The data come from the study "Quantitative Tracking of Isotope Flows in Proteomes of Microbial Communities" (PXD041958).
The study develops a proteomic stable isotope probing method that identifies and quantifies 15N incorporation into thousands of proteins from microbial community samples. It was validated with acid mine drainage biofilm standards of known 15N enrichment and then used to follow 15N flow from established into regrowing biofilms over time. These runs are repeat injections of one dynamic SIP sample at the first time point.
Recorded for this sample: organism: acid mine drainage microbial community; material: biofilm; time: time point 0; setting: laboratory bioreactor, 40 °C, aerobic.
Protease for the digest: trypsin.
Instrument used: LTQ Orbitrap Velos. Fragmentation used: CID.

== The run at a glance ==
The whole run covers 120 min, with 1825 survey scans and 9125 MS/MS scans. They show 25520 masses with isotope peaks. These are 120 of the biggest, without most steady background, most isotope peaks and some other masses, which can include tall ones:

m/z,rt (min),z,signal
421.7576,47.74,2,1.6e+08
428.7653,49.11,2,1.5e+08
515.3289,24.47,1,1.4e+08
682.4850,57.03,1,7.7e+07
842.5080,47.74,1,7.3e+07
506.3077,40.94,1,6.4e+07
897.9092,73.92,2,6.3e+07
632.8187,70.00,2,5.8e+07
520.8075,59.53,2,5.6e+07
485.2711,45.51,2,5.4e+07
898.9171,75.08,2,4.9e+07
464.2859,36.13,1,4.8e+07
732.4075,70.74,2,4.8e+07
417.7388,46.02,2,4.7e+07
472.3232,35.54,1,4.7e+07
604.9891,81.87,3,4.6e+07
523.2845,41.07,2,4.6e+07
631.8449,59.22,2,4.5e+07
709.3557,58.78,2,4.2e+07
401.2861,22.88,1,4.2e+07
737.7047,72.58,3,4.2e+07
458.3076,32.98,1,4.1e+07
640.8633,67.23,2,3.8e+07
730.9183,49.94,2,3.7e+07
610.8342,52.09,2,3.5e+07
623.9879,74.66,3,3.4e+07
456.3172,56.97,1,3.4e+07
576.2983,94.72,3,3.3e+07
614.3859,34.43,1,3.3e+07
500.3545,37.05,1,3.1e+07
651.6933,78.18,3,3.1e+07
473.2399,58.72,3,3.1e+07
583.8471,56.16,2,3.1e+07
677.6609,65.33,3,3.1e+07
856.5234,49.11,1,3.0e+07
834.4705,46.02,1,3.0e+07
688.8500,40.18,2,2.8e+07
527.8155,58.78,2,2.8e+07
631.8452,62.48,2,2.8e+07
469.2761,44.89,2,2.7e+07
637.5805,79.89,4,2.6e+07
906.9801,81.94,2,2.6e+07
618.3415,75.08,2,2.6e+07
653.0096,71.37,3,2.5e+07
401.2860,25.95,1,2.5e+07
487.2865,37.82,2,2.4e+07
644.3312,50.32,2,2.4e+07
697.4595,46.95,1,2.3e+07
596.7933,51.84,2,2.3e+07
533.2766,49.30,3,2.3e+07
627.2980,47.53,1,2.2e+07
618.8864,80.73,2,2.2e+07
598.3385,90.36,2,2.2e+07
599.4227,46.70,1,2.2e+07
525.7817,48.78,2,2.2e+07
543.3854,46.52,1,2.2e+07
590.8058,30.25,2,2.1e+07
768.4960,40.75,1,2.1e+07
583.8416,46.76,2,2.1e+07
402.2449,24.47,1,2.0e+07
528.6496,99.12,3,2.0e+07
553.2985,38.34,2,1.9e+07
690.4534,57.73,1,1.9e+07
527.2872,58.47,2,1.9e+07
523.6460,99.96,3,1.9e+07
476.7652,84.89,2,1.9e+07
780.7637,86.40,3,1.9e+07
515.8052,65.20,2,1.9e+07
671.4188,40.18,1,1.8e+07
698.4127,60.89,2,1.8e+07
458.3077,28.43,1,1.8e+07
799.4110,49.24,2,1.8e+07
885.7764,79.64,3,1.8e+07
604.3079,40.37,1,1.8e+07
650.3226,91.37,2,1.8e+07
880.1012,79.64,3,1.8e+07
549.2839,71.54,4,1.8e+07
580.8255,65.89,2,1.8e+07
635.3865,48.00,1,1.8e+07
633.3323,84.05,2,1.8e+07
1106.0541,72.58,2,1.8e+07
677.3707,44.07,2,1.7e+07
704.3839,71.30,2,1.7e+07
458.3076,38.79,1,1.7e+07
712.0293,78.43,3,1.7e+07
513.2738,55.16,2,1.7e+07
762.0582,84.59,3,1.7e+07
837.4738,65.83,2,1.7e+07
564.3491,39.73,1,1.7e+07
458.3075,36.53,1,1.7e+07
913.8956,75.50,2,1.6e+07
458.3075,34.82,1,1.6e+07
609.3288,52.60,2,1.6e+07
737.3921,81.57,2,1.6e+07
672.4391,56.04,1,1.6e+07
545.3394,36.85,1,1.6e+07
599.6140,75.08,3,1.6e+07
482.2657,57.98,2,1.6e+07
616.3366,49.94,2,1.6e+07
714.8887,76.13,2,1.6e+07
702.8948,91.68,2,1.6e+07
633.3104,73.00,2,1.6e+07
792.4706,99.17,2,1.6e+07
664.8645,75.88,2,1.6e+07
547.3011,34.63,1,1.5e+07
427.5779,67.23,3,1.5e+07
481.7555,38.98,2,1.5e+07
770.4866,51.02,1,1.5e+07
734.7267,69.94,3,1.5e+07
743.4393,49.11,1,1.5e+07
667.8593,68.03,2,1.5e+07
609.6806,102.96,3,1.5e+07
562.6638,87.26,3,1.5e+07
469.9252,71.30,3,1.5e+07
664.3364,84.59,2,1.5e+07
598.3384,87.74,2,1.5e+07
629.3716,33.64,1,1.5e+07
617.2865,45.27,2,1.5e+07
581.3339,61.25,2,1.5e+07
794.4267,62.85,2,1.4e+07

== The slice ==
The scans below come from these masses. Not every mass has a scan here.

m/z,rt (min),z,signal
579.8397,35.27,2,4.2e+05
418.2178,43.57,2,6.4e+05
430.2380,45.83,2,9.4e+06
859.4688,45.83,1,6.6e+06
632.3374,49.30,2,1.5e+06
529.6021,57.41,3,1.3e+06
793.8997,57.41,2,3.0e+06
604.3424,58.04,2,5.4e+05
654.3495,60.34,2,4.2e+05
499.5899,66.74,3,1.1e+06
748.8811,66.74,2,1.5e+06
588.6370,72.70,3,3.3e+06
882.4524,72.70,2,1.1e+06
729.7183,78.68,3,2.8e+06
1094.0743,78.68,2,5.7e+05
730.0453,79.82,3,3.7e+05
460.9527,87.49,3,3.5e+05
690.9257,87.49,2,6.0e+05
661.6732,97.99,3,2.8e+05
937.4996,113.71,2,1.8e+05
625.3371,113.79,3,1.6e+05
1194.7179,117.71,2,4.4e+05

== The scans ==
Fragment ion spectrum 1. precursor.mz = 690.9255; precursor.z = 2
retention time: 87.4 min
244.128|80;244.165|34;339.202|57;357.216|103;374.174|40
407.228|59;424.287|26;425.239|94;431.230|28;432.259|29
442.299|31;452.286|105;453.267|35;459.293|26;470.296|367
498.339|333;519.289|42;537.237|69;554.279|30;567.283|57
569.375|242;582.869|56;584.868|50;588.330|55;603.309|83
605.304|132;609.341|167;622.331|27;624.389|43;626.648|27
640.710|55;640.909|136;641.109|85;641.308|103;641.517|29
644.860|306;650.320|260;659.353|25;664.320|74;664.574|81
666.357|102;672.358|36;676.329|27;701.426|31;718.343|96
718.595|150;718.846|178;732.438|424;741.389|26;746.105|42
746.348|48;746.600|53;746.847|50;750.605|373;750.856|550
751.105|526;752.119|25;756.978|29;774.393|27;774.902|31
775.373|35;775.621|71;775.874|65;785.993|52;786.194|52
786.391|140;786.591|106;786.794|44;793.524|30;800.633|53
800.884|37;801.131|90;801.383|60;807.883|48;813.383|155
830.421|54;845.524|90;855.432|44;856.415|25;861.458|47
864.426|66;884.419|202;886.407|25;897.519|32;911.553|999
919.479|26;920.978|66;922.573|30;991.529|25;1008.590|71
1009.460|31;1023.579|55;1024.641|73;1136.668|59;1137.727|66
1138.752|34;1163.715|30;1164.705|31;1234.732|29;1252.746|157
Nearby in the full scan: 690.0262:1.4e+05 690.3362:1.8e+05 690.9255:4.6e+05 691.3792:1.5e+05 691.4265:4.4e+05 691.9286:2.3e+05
Matched peaks:
459.29,y4
588.33,y5
701.43,y6
911.55,y8
1024.64,y9
1137.73,y10
569.38,y10 2+
1252.75,y11
244.13,b2
357.22,b3
470.30,b4
793.52,b7
922.57,b8
1163.72,b10
1234.73,b11
339.20,b3-H2O
452.29,b4-H2O
453.27,b4-NH3
Peptide call: KDLLPILEQIAK
Assignment confidence: confident, 99%

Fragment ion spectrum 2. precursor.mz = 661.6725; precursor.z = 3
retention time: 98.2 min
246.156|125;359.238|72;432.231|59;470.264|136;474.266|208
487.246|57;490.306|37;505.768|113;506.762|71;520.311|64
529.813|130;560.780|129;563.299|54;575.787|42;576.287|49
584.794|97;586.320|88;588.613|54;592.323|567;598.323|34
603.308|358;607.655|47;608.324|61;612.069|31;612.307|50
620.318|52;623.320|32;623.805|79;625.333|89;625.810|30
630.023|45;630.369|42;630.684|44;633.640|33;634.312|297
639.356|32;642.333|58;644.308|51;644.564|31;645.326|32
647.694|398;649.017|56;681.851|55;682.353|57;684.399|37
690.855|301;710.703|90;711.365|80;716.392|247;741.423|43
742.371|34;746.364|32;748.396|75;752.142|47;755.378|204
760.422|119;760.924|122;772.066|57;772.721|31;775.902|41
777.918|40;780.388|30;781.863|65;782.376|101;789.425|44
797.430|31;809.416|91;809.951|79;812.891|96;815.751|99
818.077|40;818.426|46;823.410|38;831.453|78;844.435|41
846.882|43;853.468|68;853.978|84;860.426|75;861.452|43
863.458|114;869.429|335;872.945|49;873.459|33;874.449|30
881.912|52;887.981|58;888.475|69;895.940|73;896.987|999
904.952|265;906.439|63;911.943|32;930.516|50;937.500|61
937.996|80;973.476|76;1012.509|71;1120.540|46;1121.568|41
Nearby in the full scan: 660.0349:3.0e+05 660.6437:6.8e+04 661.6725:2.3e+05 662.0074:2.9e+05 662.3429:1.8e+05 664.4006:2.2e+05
Matched peaks:
246.16,y2
359.24,y3
474.27,y4
603.31,y5
716.39,y6
863.46,y7
432.23,y7 2+
505.77,y8 2+
844.44,b8
973.48,b9
487.25,b9 2+
1120.54,b10
560.78,b10 2+
634.31,b11 2+
690.86,b12 2+
755.38,b13 2+
812.89,b14 2+
869.43,b15 2+
904.95,b16 2+
1121.57,y9-H2O
681.85,b12-H2O 2+
746.36,b13-H2O 2+
860.43,b15-H2O 2+
895.94,b16-H2O 2+
682.35,b12-H2O 2+ 13C
Peptide call: GVTKEESLEFFLEDLAR
Assignment confidence: confident, 99%

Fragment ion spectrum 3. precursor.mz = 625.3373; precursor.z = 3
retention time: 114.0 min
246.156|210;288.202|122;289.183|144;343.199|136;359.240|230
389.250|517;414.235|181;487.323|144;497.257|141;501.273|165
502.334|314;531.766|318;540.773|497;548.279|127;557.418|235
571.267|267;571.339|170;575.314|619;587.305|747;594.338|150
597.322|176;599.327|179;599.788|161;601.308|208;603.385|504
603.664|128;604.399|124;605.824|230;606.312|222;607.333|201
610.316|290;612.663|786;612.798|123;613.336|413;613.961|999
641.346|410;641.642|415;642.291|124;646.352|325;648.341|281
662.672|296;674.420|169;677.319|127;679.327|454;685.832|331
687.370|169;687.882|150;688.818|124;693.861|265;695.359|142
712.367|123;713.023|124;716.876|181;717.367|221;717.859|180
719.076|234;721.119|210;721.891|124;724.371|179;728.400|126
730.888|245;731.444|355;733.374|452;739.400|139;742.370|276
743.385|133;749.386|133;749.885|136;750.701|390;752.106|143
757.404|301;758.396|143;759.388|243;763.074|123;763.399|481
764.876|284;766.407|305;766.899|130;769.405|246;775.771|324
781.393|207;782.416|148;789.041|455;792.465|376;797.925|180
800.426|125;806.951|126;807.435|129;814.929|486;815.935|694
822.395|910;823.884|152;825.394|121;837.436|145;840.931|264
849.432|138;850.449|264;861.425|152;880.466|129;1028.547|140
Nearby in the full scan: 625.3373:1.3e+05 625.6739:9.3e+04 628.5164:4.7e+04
Matched peaks:
246.16,y2
359.24,y3
575.31,y5
646.35,y6
733.37,y7
594.34,y11 2+
687.37,y12 2+
730.89,y13 2+
766.41,y14 2+
815.94,y15 2+
343.20,b4
414.24,b5
501.27,b6
800.43,b8
1028.55,b10
721.89,y13-H2O 2+
757.40,y14-H2O 2+
806.95,y15-H2O 2+
807.44,y15-NH3 2+
782.42,b8-H2O
Peptide call: GSVVASWLLDLSASELAR
Assignment confidence: confident, 99%

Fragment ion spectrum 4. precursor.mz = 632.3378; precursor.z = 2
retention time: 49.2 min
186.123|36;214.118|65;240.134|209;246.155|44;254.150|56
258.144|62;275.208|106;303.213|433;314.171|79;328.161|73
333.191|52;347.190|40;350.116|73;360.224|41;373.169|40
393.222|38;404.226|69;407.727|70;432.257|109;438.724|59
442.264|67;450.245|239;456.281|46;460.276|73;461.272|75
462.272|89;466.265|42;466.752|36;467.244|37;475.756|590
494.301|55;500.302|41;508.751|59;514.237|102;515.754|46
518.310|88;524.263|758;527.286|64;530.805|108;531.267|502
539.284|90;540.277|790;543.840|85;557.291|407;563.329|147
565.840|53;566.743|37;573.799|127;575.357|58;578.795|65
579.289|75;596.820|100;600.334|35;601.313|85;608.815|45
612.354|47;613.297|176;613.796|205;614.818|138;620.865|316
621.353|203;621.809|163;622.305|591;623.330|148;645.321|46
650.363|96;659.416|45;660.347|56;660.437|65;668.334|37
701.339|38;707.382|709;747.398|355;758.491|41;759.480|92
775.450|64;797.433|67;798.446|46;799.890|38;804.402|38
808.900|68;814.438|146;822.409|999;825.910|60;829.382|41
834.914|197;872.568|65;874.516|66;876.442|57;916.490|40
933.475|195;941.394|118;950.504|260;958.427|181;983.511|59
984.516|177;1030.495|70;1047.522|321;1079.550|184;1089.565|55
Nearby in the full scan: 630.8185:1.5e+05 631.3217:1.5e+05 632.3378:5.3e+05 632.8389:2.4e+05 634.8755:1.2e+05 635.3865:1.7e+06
Matched peaks:
246.16,y2
393.22,y3
450.25,y4
563.33,y5
650.36,y6
707.38,y7
822.41,y8
950.50,y9
475.76,y9 2+
1079.55,y10
540.28,y10 2+
596.82,y11 2+
314.17,b3
442.26,b4
557.29,b5
701.34,b7
814.44,b8
1089.57,b11
804.40,y8-H2O
933.48,y9-NH3
466.75,y9-H2O 2+
467.24,y9-NH3 2+
531.27,y10-H2O 2+
539.28,b5-H2O
623.33,parent-H2O 2+
240.13,int(EK-H2O)
258.14,int(EK)
373.17,int(EKD)
Peptide call: AIEKDGSLGFAR
Assignment confidence: confident, 99%

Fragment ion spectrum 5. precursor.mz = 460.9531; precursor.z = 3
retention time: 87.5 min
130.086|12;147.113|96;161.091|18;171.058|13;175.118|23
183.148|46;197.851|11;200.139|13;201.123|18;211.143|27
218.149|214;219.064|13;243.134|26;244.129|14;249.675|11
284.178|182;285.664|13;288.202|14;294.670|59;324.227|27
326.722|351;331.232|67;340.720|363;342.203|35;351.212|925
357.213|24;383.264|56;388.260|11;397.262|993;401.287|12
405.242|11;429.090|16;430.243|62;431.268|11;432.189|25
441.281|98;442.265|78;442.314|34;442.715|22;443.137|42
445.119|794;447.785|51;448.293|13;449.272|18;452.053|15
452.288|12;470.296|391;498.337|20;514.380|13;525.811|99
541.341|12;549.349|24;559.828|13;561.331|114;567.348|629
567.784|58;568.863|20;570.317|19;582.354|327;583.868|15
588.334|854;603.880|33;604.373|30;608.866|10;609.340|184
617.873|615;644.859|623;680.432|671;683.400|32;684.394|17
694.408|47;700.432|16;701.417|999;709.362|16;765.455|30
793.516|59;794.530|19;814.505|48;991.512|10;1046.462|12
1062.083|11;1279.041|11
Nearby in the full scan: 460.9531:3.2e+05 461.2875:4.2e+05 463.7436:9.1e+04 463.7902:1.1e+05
The same neutral mass as scan 1, in a different charge state and at about the same time. The peaks in common include scan 1's b2, b3, b4, b7, y5 and y6.
Matched peaks:
147.11,y1
218.15,y2
331.23,y3
588.33,y5
294.67,y5 2+
701.42,y6
351.21,y6 2+
814.51,y7
244.13,b2
357.21,b3
470.30,b4
567.35,b5
284.18,b5 2+
680.43,b6
340.72,b6 2+
793.52,b7
397.26,b7 2+
525.81,b9 2+
582.35,b10 2+
617.87,b11 2+
130.09,y1-NH3
200.14,y2-H2O
201.12,y2-NH3
441.28,y4-H2O
442.27,y4-NH3
285.66,y5-H2O 2+
684.39,y6-NH3
342.20,y6-H2O 2+
452.29,b4-H2O
388.26,b7-H2O 2+
608.87,b11-H2O 2+
183.15,int(LP-CO)
211.14,int(LP)
243.13,int(LE)
324.23,int(LLP)
694.41,int(PILEQI)
Peptide call: KDLLPILEQIAK
Assignment confidence: confident, 99%

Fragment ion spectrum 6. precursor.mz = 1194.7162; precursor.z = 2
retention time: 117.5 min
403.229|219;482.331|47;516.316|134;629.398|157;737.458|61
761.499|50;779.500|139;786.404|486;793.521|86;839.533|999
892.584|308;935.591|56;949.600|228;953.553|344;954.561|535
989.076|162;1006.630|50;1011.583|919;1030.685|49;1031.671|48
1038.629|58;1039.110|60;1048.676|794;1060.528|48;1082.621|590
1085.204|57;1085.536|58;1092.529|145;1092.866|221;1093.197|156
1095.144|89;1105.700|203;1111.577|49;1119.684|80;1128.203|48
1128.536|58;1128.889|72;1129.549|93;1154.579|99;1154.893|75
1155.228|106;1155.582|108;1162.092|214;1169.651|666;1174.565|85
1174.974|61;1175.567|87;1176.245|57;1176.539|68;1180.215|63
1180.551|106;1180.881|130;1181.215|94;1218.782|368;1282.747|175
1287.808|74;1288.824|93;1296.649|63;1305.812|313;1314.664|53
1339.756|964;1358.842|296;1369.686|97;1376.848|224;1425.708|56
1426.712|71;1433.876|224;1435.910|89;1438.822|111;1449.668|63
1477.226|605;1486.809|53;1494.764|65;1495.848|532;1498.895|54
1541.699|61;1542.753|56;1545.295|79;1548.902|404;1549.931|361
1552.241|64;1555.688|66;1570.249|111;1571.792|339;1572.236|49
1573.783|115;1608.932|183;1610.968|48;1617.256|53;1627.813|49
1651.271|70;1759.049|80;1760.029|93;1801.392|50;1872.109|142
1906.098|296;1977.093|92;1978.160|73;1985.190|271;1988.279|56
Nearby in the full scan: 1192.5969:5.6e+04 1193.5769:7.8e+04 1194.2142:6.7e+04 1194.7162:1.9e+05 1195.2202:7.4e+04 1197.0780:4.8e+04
Matched peaks:
403.23,y3
516.32,y4
629.40,y5
839.53,y7
954.56,y8
1011.58,y9
1082.62,y10
1169.65,y11
1282.75,y12
1339.76,y13
1438.82,y14
1495.85,y15
1608.93,y16
1906.10,y19
953.55,y19 2+
989.08,y20 2+
1095.14,y22 2+
482.33,b5
779.50,b8
892.58,b9
949.60,b10
1048.68,b11
1105.70,b12
1218.78,b13
1305.81,b14
1376.85,b15
1433.88,b16
1548.90,b17
1759.05,b19
1872.11,b20
1985.19,b21
761.50,b8-H2O
1287.81,b14-H2O
1358.84,b15-H2O
Peptide call: VVLVAPSLLGVGLSAGDPLLIDLR isolated at M+1
Assignment confidence: confident, 99%

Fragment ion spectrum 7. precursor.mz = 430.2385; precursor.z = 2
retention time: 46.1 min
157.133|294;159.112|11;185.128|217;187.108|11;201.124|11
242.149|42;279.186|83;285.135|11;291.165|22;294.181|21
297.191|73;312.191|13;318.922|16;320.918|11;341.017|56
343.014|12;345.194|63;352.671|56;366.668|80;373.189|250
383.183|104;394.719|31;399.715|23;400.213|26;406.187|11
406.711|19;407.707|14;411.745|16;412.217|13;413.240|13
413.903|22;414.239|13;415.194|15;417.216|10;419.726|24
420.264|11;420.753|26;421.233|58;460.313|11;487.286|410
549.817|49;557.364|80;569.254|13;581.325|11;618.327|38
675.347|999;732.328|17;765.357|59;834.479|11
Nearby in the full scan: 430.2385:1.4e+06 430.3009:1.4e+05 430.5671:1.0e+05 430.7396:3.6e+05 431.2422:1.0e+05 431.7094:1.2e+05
Matched peaks:
291.17,y3
487.29,y5
618.33,y6
675.35,y7
394.72,y8 2+
185.13,b2
242.15,b3
373.19,b4
187.11,y2-NH3
157.13,a2
345.19,a4
421.23,parent-H2O 2+
Peptide call: ALGMPVSGK
Assignment confidence: confident, 99%

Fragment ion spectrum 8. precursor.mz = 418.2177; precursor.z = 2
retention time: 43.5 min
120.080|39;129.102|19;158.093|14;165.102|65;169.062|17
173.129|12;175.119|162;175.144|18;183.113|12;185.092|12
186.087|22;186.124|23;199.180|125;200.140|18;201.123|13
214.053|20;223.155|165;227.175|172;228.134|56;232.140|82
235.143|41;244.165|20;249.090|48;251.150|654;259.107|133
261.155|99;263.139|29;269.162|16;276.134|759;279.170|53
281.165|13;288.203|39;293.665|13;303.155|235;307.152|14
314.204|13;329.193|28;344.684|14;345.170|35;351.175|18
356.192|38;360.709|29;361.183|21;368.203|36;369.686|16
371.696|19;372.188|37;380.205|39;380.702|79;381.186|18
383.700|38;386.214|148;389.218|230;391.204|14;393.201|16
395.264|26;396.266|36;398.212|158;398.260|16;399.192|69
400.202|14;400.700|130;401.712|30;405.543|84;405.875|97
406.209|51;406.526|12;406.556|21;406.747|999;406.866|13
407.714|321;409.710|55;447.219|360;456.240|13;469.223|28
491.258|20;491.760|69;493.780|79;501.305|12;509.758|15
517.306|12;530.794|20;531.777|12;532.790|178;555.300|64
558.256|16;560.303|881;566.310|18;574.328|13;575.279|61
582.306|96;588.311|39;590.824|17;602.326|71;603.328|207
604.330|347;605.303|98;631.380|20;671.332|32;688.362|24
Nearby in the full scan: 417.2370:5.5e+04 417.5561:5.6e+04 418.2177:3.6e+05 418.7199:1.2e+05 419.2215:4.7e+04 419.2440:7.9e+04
Matched peaks:
261.16,y3
447.22,y5
560.30,y6
688.36,y7
344.68,y7 2+
276.13,b2
389.22,b3
575.28,b5
380.70,b7 2+
186.12,y2-H2O
671.33,y7-NH3
259.11,b2-NH3
372.19,b3-NH3
558.26,b5-NH3
371.70,b7-H2O 2+
409.71,parent-NH3 2+
120.08,F immonium
Peptide call: FQIGEGKG
Assignment confidence: leaning, 70%

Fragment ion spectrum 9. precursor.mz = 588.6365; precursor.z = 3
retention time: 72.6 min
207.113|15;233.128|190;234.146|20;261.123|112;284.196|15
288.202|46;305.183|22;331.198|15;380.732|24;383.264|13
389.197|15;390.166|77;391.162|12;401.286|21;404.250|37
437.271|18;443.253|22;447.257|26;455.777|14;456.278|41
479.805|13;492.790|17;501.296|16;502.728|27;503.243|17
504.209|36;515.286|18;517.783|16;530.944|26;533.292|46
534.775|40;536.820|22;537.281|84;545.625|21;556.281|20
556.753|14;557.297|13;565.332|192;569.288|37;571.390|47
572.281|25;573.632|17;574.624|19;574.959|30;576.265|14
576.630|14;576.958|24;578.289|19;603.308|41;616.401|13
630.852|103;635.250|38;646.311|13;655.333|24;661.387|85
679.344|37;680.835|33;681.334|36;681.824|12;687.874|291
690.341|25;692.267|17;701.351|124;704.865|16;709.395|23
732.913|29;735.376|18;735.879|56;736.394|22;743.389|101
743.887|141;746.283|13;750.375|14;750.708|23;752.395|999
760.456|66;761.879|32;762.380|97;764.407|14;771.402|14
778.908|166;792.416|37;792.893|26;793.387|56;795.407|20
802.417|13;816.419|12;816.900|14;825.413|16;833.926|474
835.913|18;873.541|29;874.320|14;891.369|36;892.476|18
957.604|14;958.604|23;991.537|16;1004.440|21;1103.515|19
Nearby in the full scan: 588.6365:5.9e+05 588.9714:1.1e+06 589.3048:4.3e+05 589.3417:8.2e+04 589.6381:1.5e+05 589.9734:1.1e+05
Matched peaks:
234.15,y2
305.18,y3
404.25,y4
533.29,y5
661.39,y6
331.20,y6 2+
760.46,y7
380.73,y7 2+
873.54,y8
437.27,y8 2+
536.82,y10 2+
565.33,y11 2+
630.85,y12 2+
687.87,y13 2+
752.40,y14 2+
833.93,y15 2+
261.12,b2
390.17,b3
504.21,b4
635.25,b5
692.27,b6
891.37,b8
1103.52,b10
680.84,b12 2+
515.29,y5-H2O
492.79,y9-NH3 2+
743.39,y14-H2O 2+
743.89,y14-NH3 2+
825.41,y15-NH3 2+
746.28,b7-NH3
233.13,a2
456.28,int(VKEV)
681.33,b12 2+ 13C
Peptide call: PYENMGAQLVKEVASK
Assignment confidence: confident, 99%

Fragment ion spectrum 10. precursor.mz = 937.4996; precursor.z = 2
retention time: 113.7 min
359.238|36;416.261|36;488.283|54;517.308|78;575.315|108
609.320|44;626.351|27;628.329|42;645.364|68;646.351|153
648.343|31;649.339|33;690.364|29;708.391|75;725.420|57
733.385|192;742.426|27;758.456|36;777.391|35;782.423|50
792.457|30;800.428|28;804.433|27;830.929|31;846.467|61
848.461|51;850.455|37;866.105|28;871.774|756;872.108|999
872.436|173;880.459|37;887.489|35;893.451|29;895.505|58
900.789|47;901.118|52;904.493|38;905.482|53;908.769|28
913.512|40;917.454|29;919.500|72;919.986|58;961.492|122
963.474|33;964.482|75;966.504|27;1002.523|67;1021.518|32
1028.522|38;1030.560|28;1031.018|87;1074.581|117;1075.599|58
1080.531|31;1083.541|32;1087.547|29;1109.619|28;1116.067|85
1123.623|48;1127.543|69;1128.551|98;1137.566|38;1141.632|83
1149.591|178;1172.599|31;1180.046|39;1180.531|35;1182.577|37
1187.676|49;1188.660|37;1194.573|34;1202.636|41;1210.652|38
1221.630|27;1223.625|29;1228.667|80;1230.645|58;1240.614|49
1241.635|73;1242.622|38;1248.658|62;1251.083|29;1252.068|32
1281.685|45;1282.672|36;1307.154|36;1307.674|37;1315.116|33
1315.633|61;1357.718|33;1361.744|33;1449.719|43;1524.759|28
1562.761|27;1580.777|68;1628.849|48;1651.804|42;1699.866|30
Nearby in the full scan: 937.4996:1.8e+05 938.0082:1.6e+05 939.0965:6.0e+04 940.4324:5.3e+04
Same neutral mass as scan 3, in a different charge state and at about the same time. Recurring here: scan 3's b8, y3, y5, y6 and y7.
Matched peaks:
359.24,y3
488.28,y4
575.32,y5
646.35,y6
733.39,y7
846.47,y8
961.49,y9
1074.58,y10
1187.68,y11
800.43,b8
913.51,b9
1028.52,b10
1141.63,b11
1228.67,b12
1628.85,b16
1699.87,b17
628.33,y6-H2O
782.42,b8-H2O
895.51,b9-H2O
1123.62,b11-H2O
1210.65,b12-H2O
1281.69,b13-H2O
Peptide call: GSVVASWLLDLSASELAR
Assignment confidence: confident, 99%

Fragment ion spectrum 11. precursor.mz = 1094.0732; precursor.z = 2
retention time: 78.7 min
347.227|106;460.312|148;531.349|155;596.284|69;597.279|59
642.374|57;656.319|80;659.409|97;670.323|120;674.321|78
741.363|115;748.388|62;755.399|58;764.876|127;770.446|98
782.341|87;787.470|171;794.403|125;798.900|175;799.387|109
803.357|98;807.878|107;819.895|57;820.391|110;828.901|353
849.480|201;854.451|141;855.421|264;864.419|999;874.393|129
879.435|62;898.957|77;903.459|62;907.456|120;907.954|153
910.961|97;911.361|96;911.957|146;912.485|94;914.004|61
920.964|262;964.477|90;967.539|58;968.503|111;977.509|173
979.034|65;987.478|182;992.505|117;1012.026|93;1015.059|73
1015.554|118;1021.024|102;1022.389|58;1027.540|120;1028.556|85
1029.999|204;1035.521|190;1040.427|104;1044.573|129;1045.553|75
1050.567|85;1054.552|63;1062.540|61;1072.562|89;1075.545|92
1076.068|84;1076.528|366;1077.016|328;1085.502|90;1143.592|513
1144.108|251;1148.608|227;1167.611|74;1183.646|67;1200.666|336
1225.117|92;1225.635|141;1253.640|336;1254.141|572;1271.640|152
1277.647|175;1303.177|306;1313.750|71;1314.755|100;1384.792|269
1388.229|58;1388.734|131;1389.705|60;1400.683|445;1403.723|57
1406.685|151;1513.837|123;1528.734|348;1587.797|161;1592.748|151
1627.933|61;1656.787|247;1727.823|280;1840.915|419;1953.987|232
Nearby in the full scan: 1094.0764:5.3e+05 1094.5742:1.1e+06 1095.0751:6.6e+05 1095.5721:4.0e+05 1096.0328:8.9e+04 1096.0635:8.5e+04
Matched peaks:
347.23,y3
460.31,y4
531.35,y5
659.41,y6
787.47,y7
1044.57,y9
1200.67,y10
1313.75,y11
1384.79,y12
1513.84,y13
849.48,y15 2+
914.00,y16 2+
1028.56,y18 2+
674.32,b6
803.36,b7
874.39,b8
987.48,b9
1143.59,b10
1271.64,b11
1400.68,b12
1528.73,b13
764.88,b13 2+
1656.79,b14
828.90,b14 2+
1727.82,b15
864.42,b15 2+
1840.92,b16
920.96,b16 2+
1953.99,b17
977.51,b17 2+
1021.02,b18 2+
642.37,y6-NH3
770.45,y7-NH3
1027.54,y9-NH3
1183.65,y10-NH3
1253.64,b11-H2O
819.90,b14-H2O 2+
820.39,b14-NH3 2+
855.42,b15-H2O 2+
911.96,b16-H2O 2+
968.50,b17-H2O 2+
1012.03,b18-H2O 2+
1314.76,y11 13C
Peptide call: MTQEALEAIRQEQQALLSK
Assignment confidence: confident, 99%

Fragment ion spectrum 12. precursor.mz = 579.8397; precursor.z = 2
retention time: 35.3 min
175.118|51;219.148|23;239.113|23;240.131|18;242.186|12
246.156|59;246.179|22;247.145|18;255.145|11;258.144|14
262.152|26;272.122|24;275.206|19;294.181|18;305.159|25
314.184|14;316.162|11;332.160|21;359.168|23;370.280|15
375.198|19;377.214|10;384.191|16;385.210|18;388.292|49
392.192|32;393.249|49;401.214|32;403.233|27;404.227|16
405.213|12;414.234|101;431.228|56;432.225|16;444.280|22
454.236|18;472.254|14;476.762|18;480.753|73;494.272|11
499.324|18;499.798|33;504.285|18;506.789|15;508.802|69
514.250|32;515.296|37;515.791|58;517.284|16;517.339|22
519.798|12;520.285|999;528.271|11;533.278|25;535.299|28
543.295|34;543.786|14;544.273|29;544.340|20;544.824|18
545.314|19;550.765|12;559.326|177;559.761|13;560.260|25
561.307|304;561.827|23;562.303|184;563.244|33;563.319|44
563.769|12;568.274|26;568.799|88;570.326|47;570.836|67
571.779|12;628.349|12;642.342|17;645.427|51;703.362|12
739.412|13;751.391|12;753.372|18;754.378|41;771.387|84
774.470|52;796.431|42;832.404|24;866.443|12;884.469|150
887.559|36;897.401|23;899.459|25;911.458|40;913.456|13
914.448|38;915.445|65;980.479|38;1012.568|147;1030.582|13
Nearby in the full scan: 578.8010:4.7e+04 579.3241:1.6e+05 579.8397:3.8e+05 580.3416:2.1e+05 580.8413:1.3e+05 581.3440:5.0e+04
Matched peaks:
275.21,y2
388.29,y3
517.34,y4
645.43,y5
774.47,y6
887.56,y7
444.28,y7 2+
508.80,y8 2+
272.12,b3
385.21,b4
514.25,b5
642.34,b6
771.39,b7
884.47,b8
1012.57,b9
506.79,b9 2+
370.28,y3-H2O
499.32,y4-H2O
499.80,y8-H2O 2+
753.37,b7-H2O
570.84,parent-H2O 2+
Peptide call: AAELQ(deam)KEIKK
Assignment confidence: confident, 99%

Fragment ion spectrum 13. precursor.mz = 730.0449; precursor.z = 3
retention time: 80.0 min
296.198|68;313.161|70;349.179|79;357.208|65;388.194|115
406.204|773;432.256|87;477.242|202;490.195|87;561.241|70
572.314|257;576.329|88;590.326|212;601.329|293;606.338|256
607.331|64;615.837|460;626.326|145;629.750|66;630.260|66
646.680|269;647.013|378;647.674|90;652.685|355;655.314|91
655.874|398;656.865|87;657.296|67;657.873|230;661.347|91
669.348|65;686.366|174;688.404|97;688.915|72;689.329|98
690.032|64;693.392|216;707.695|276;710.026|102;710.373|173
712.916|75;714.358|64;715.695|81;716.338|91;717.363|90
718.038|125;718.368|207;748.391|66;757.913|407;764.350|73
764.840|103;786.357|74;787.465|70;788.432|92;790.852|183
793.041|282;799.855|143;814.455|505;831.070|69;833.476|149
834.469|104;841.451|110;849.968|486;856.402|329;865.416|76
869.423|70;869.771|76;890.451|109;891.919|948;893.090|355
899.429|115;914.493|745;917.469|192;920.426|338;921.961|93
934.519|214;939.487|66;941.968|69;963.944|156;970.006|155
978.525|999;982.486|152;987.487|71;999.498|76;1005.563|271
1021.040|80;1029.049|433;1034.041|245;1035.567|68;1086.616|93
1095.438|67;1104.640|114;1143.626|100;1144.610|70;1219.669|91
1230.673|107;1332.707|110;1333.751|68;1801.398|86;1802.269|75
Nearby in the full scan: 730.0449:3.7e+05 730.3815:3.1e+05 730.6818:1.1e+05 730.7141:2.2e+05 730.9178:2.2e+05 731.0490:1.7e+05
Relative to scan 11, this peptide measures about 0.98 Da heavier. The peaks in common include that scan's b9 and y7. Shifted by that mass, divided by the ion's charge: scan 11's y15 2+ to 849.97, y16 2+ to 914.49, y18 2+ to 1029.05.
Matched peaks:
787.47,y7
601.33,y10 2+
657.87,y11 2+
693.39,y12 2+
757.91,y13 2+
814.46,y14 2+
849.97,y15 2+
914.49,y16 2+
978.53,y17 2+
652.69,y17 3+
1029.05,y18 2+
686.37,y18 3+
490.20,b4
561.24,b5
987.49,b9
841.45,y15-NH3 2+
970.01,y17-NH3 2+
657.30,b6-NH3
Peptide call: MTQEALEAIRQ(deam)EQQALLSK
Assignment confidence: leaning, 75%
Could also be: MTQEALEAIRQEQQ(deam)ALLSK (doubtful, 10%); MTQEALEAIRQEQ(deam)QALLSK (doubtful, 10%)

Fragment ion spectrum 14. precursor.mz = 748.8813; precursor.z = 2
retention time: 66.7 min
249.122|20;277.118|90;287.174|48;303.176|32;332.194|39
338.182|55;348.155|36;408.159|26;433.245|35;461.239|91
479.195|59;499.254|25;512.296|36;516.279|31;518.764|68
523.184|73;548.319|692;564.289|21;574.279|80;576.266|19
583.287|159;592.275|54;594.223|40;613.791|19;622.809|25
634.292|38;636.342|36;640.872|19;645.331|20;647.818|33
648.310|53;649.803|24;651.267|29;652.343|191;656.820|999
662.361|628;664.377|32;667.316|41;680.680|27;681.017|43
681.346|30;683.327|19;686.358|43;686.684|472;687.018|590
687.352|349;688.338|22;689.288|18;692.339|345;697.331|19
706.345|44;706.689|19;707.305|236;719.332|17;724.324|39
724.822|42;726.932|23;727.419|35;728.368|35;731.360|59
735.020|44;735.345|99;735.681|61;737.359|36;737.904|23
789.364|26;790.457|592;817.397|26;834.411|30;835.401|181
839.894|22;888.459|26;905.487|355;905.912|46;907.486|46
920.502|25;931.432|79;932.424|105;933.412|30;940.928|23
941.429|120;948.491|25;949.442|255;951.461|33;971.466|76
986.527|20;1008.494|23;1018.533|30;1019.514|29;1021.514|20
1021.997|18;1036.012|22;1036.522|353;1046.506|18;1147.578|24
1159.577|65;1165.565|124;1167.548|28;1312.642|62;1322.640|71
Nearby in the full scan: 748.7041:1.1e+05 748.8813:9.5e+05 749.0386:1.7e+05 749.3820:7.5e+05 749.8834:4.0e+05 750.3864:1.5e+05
Matched peaks:
338.18,y2
548.32,y4
662.36,y5
790.46,y6
905.49,y7
1036.52,y8
518.76,y8 2+
1165.57,y9
583.29,y9 2+
1312.64,y10
656.82,y10 2+
692.34,y11 2+
332.19,b3
461.24,b4
592.28,b5
707.31,b6
835.40,b7
949.44,b8
1159.58,b10
1322.64,b11
645.33,y5-NH3
888.46,y7-NH3
647.82,y10-H2O 2+
648.31,y10-NH3 2+
689.29,b6-H2O
817.40,b7-H2O
931.43,b8-H2O
932.42,b8-NH3
433.25,a4
249.12,int(FE-CO)
277.12,int(FE)
348.16,int(AFE)
408.16,int(FEM)
479.20,int(AFEM)
523.18,int(FEMD)
Peptide call: IAFEMDKNPIYR
Assignment confidence: confident, 99%

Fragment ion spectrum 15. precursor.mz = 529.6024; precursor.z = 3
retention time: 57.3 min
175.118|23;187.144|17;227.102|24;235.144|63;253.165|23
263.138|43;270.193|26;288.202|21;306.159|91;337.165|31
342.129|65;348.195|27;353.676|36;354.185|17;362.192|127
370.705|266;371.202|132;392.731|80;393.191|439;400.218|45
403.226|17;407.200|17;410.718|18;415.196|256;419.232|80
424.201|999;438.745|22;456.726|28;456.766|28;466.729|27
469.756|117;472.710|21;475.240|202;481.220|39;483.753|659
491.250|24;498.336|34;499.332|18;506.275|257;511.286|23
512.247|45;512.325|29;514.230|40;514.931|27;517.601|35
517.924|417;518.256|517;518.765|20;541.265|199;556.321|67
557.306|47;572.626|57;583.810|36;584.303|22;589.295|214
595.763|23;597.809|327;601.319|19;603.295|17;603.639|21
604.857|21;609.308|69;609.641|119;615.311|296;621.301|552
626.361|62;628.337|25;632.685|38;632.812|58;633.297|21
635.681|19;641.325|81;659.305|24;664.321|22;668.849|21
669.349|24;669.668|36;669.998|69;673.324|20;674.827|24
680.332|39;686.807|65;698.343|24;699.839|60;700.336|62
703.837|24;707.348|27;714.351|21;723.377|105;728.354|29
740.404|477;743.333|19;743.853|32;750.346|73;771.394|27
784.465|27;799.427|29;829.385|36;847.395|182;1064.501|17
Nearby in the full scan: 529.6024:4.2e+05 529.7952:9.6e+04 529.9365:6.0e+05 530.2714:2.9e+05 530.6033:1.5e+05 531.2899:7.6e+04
Matched peaks:
175.12,y1
306.16,y2
393.19,y3
506.28,y4
621.30,y5
750.35,y6
847.40,y7
424.20,y7 2+
481.22,y8 2+
659.31,y11 2+
270.19,b2
626.36,b5
740.40,b6
370.71,b6 2+
419.23,b7 2+
483.75,b8 2+
541.27,b9 2+
597.81,b10 2+
641.33,b11 2+
603.30,y5-H2O
829.39,y7-H2O
415.20,y7-H2O 2+
472.71,y8-NH3 2+
728.35,y12-H2O 2+
253.17,b2-NH3
723.38,b6-NH3
362.19,b6-NH3 2+
410.72,b7-NH3 2+
475.24,b8-NH3 2+
1064.50,b9-NH3
589.30,b10-NH3 2+
632.81,b11-NH3 2+
227.10,int(PE)
342.13,int(PED)
Peptide call: IRLENNPEDLSMR
Assignment confidence: confident, 99%

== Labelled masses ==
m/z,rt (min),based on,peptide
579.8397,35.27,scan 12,AAELQ(deam)KEIKK
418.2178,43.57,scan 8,FQIGEGKG (uncertain)
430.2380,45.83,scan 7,ALGMPVSGK
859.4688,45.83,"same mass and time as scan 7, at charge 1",ALGMPVSGK
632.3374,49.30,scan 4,AIEKDGSLGFAR
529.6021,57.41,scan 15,IRLENNPEDLSMR
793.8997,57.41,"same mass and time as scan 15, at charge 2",IRLENNPEDLSMR
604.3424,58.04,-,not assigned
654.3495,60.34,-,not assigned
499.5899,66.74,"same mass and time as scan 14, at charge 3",IAFEMDKNPIYR
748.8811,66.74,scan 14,IAFEMDKNPIYR
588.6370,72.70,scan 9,PYENMGAQLVKEVASK
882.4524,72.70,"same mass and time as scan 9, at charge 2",PYENMGAQLVKEVASK
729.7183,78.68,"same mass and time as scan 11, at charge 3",MTQEALEAIRQEQQALLSK
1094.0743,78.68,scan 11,MTQEALEAIRQEQQALLSK
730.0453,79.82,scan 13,MTQEALEAIRQ(deam)EQQALLSK (site uncertain)
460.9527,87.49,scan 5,KDLLPILEQIAK
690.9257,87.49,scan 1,KDLLPILEQIAK
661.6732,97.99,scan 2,GVTKEESLEFFLEDLAR
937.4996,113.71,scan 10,GSVVASWLLDLSASELAR
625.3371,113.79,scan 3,GSVVASWLLDLSASELAR
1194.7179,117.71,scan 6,VVLVAPSLLGVGLSAGDPLLIDLR isolated at M+1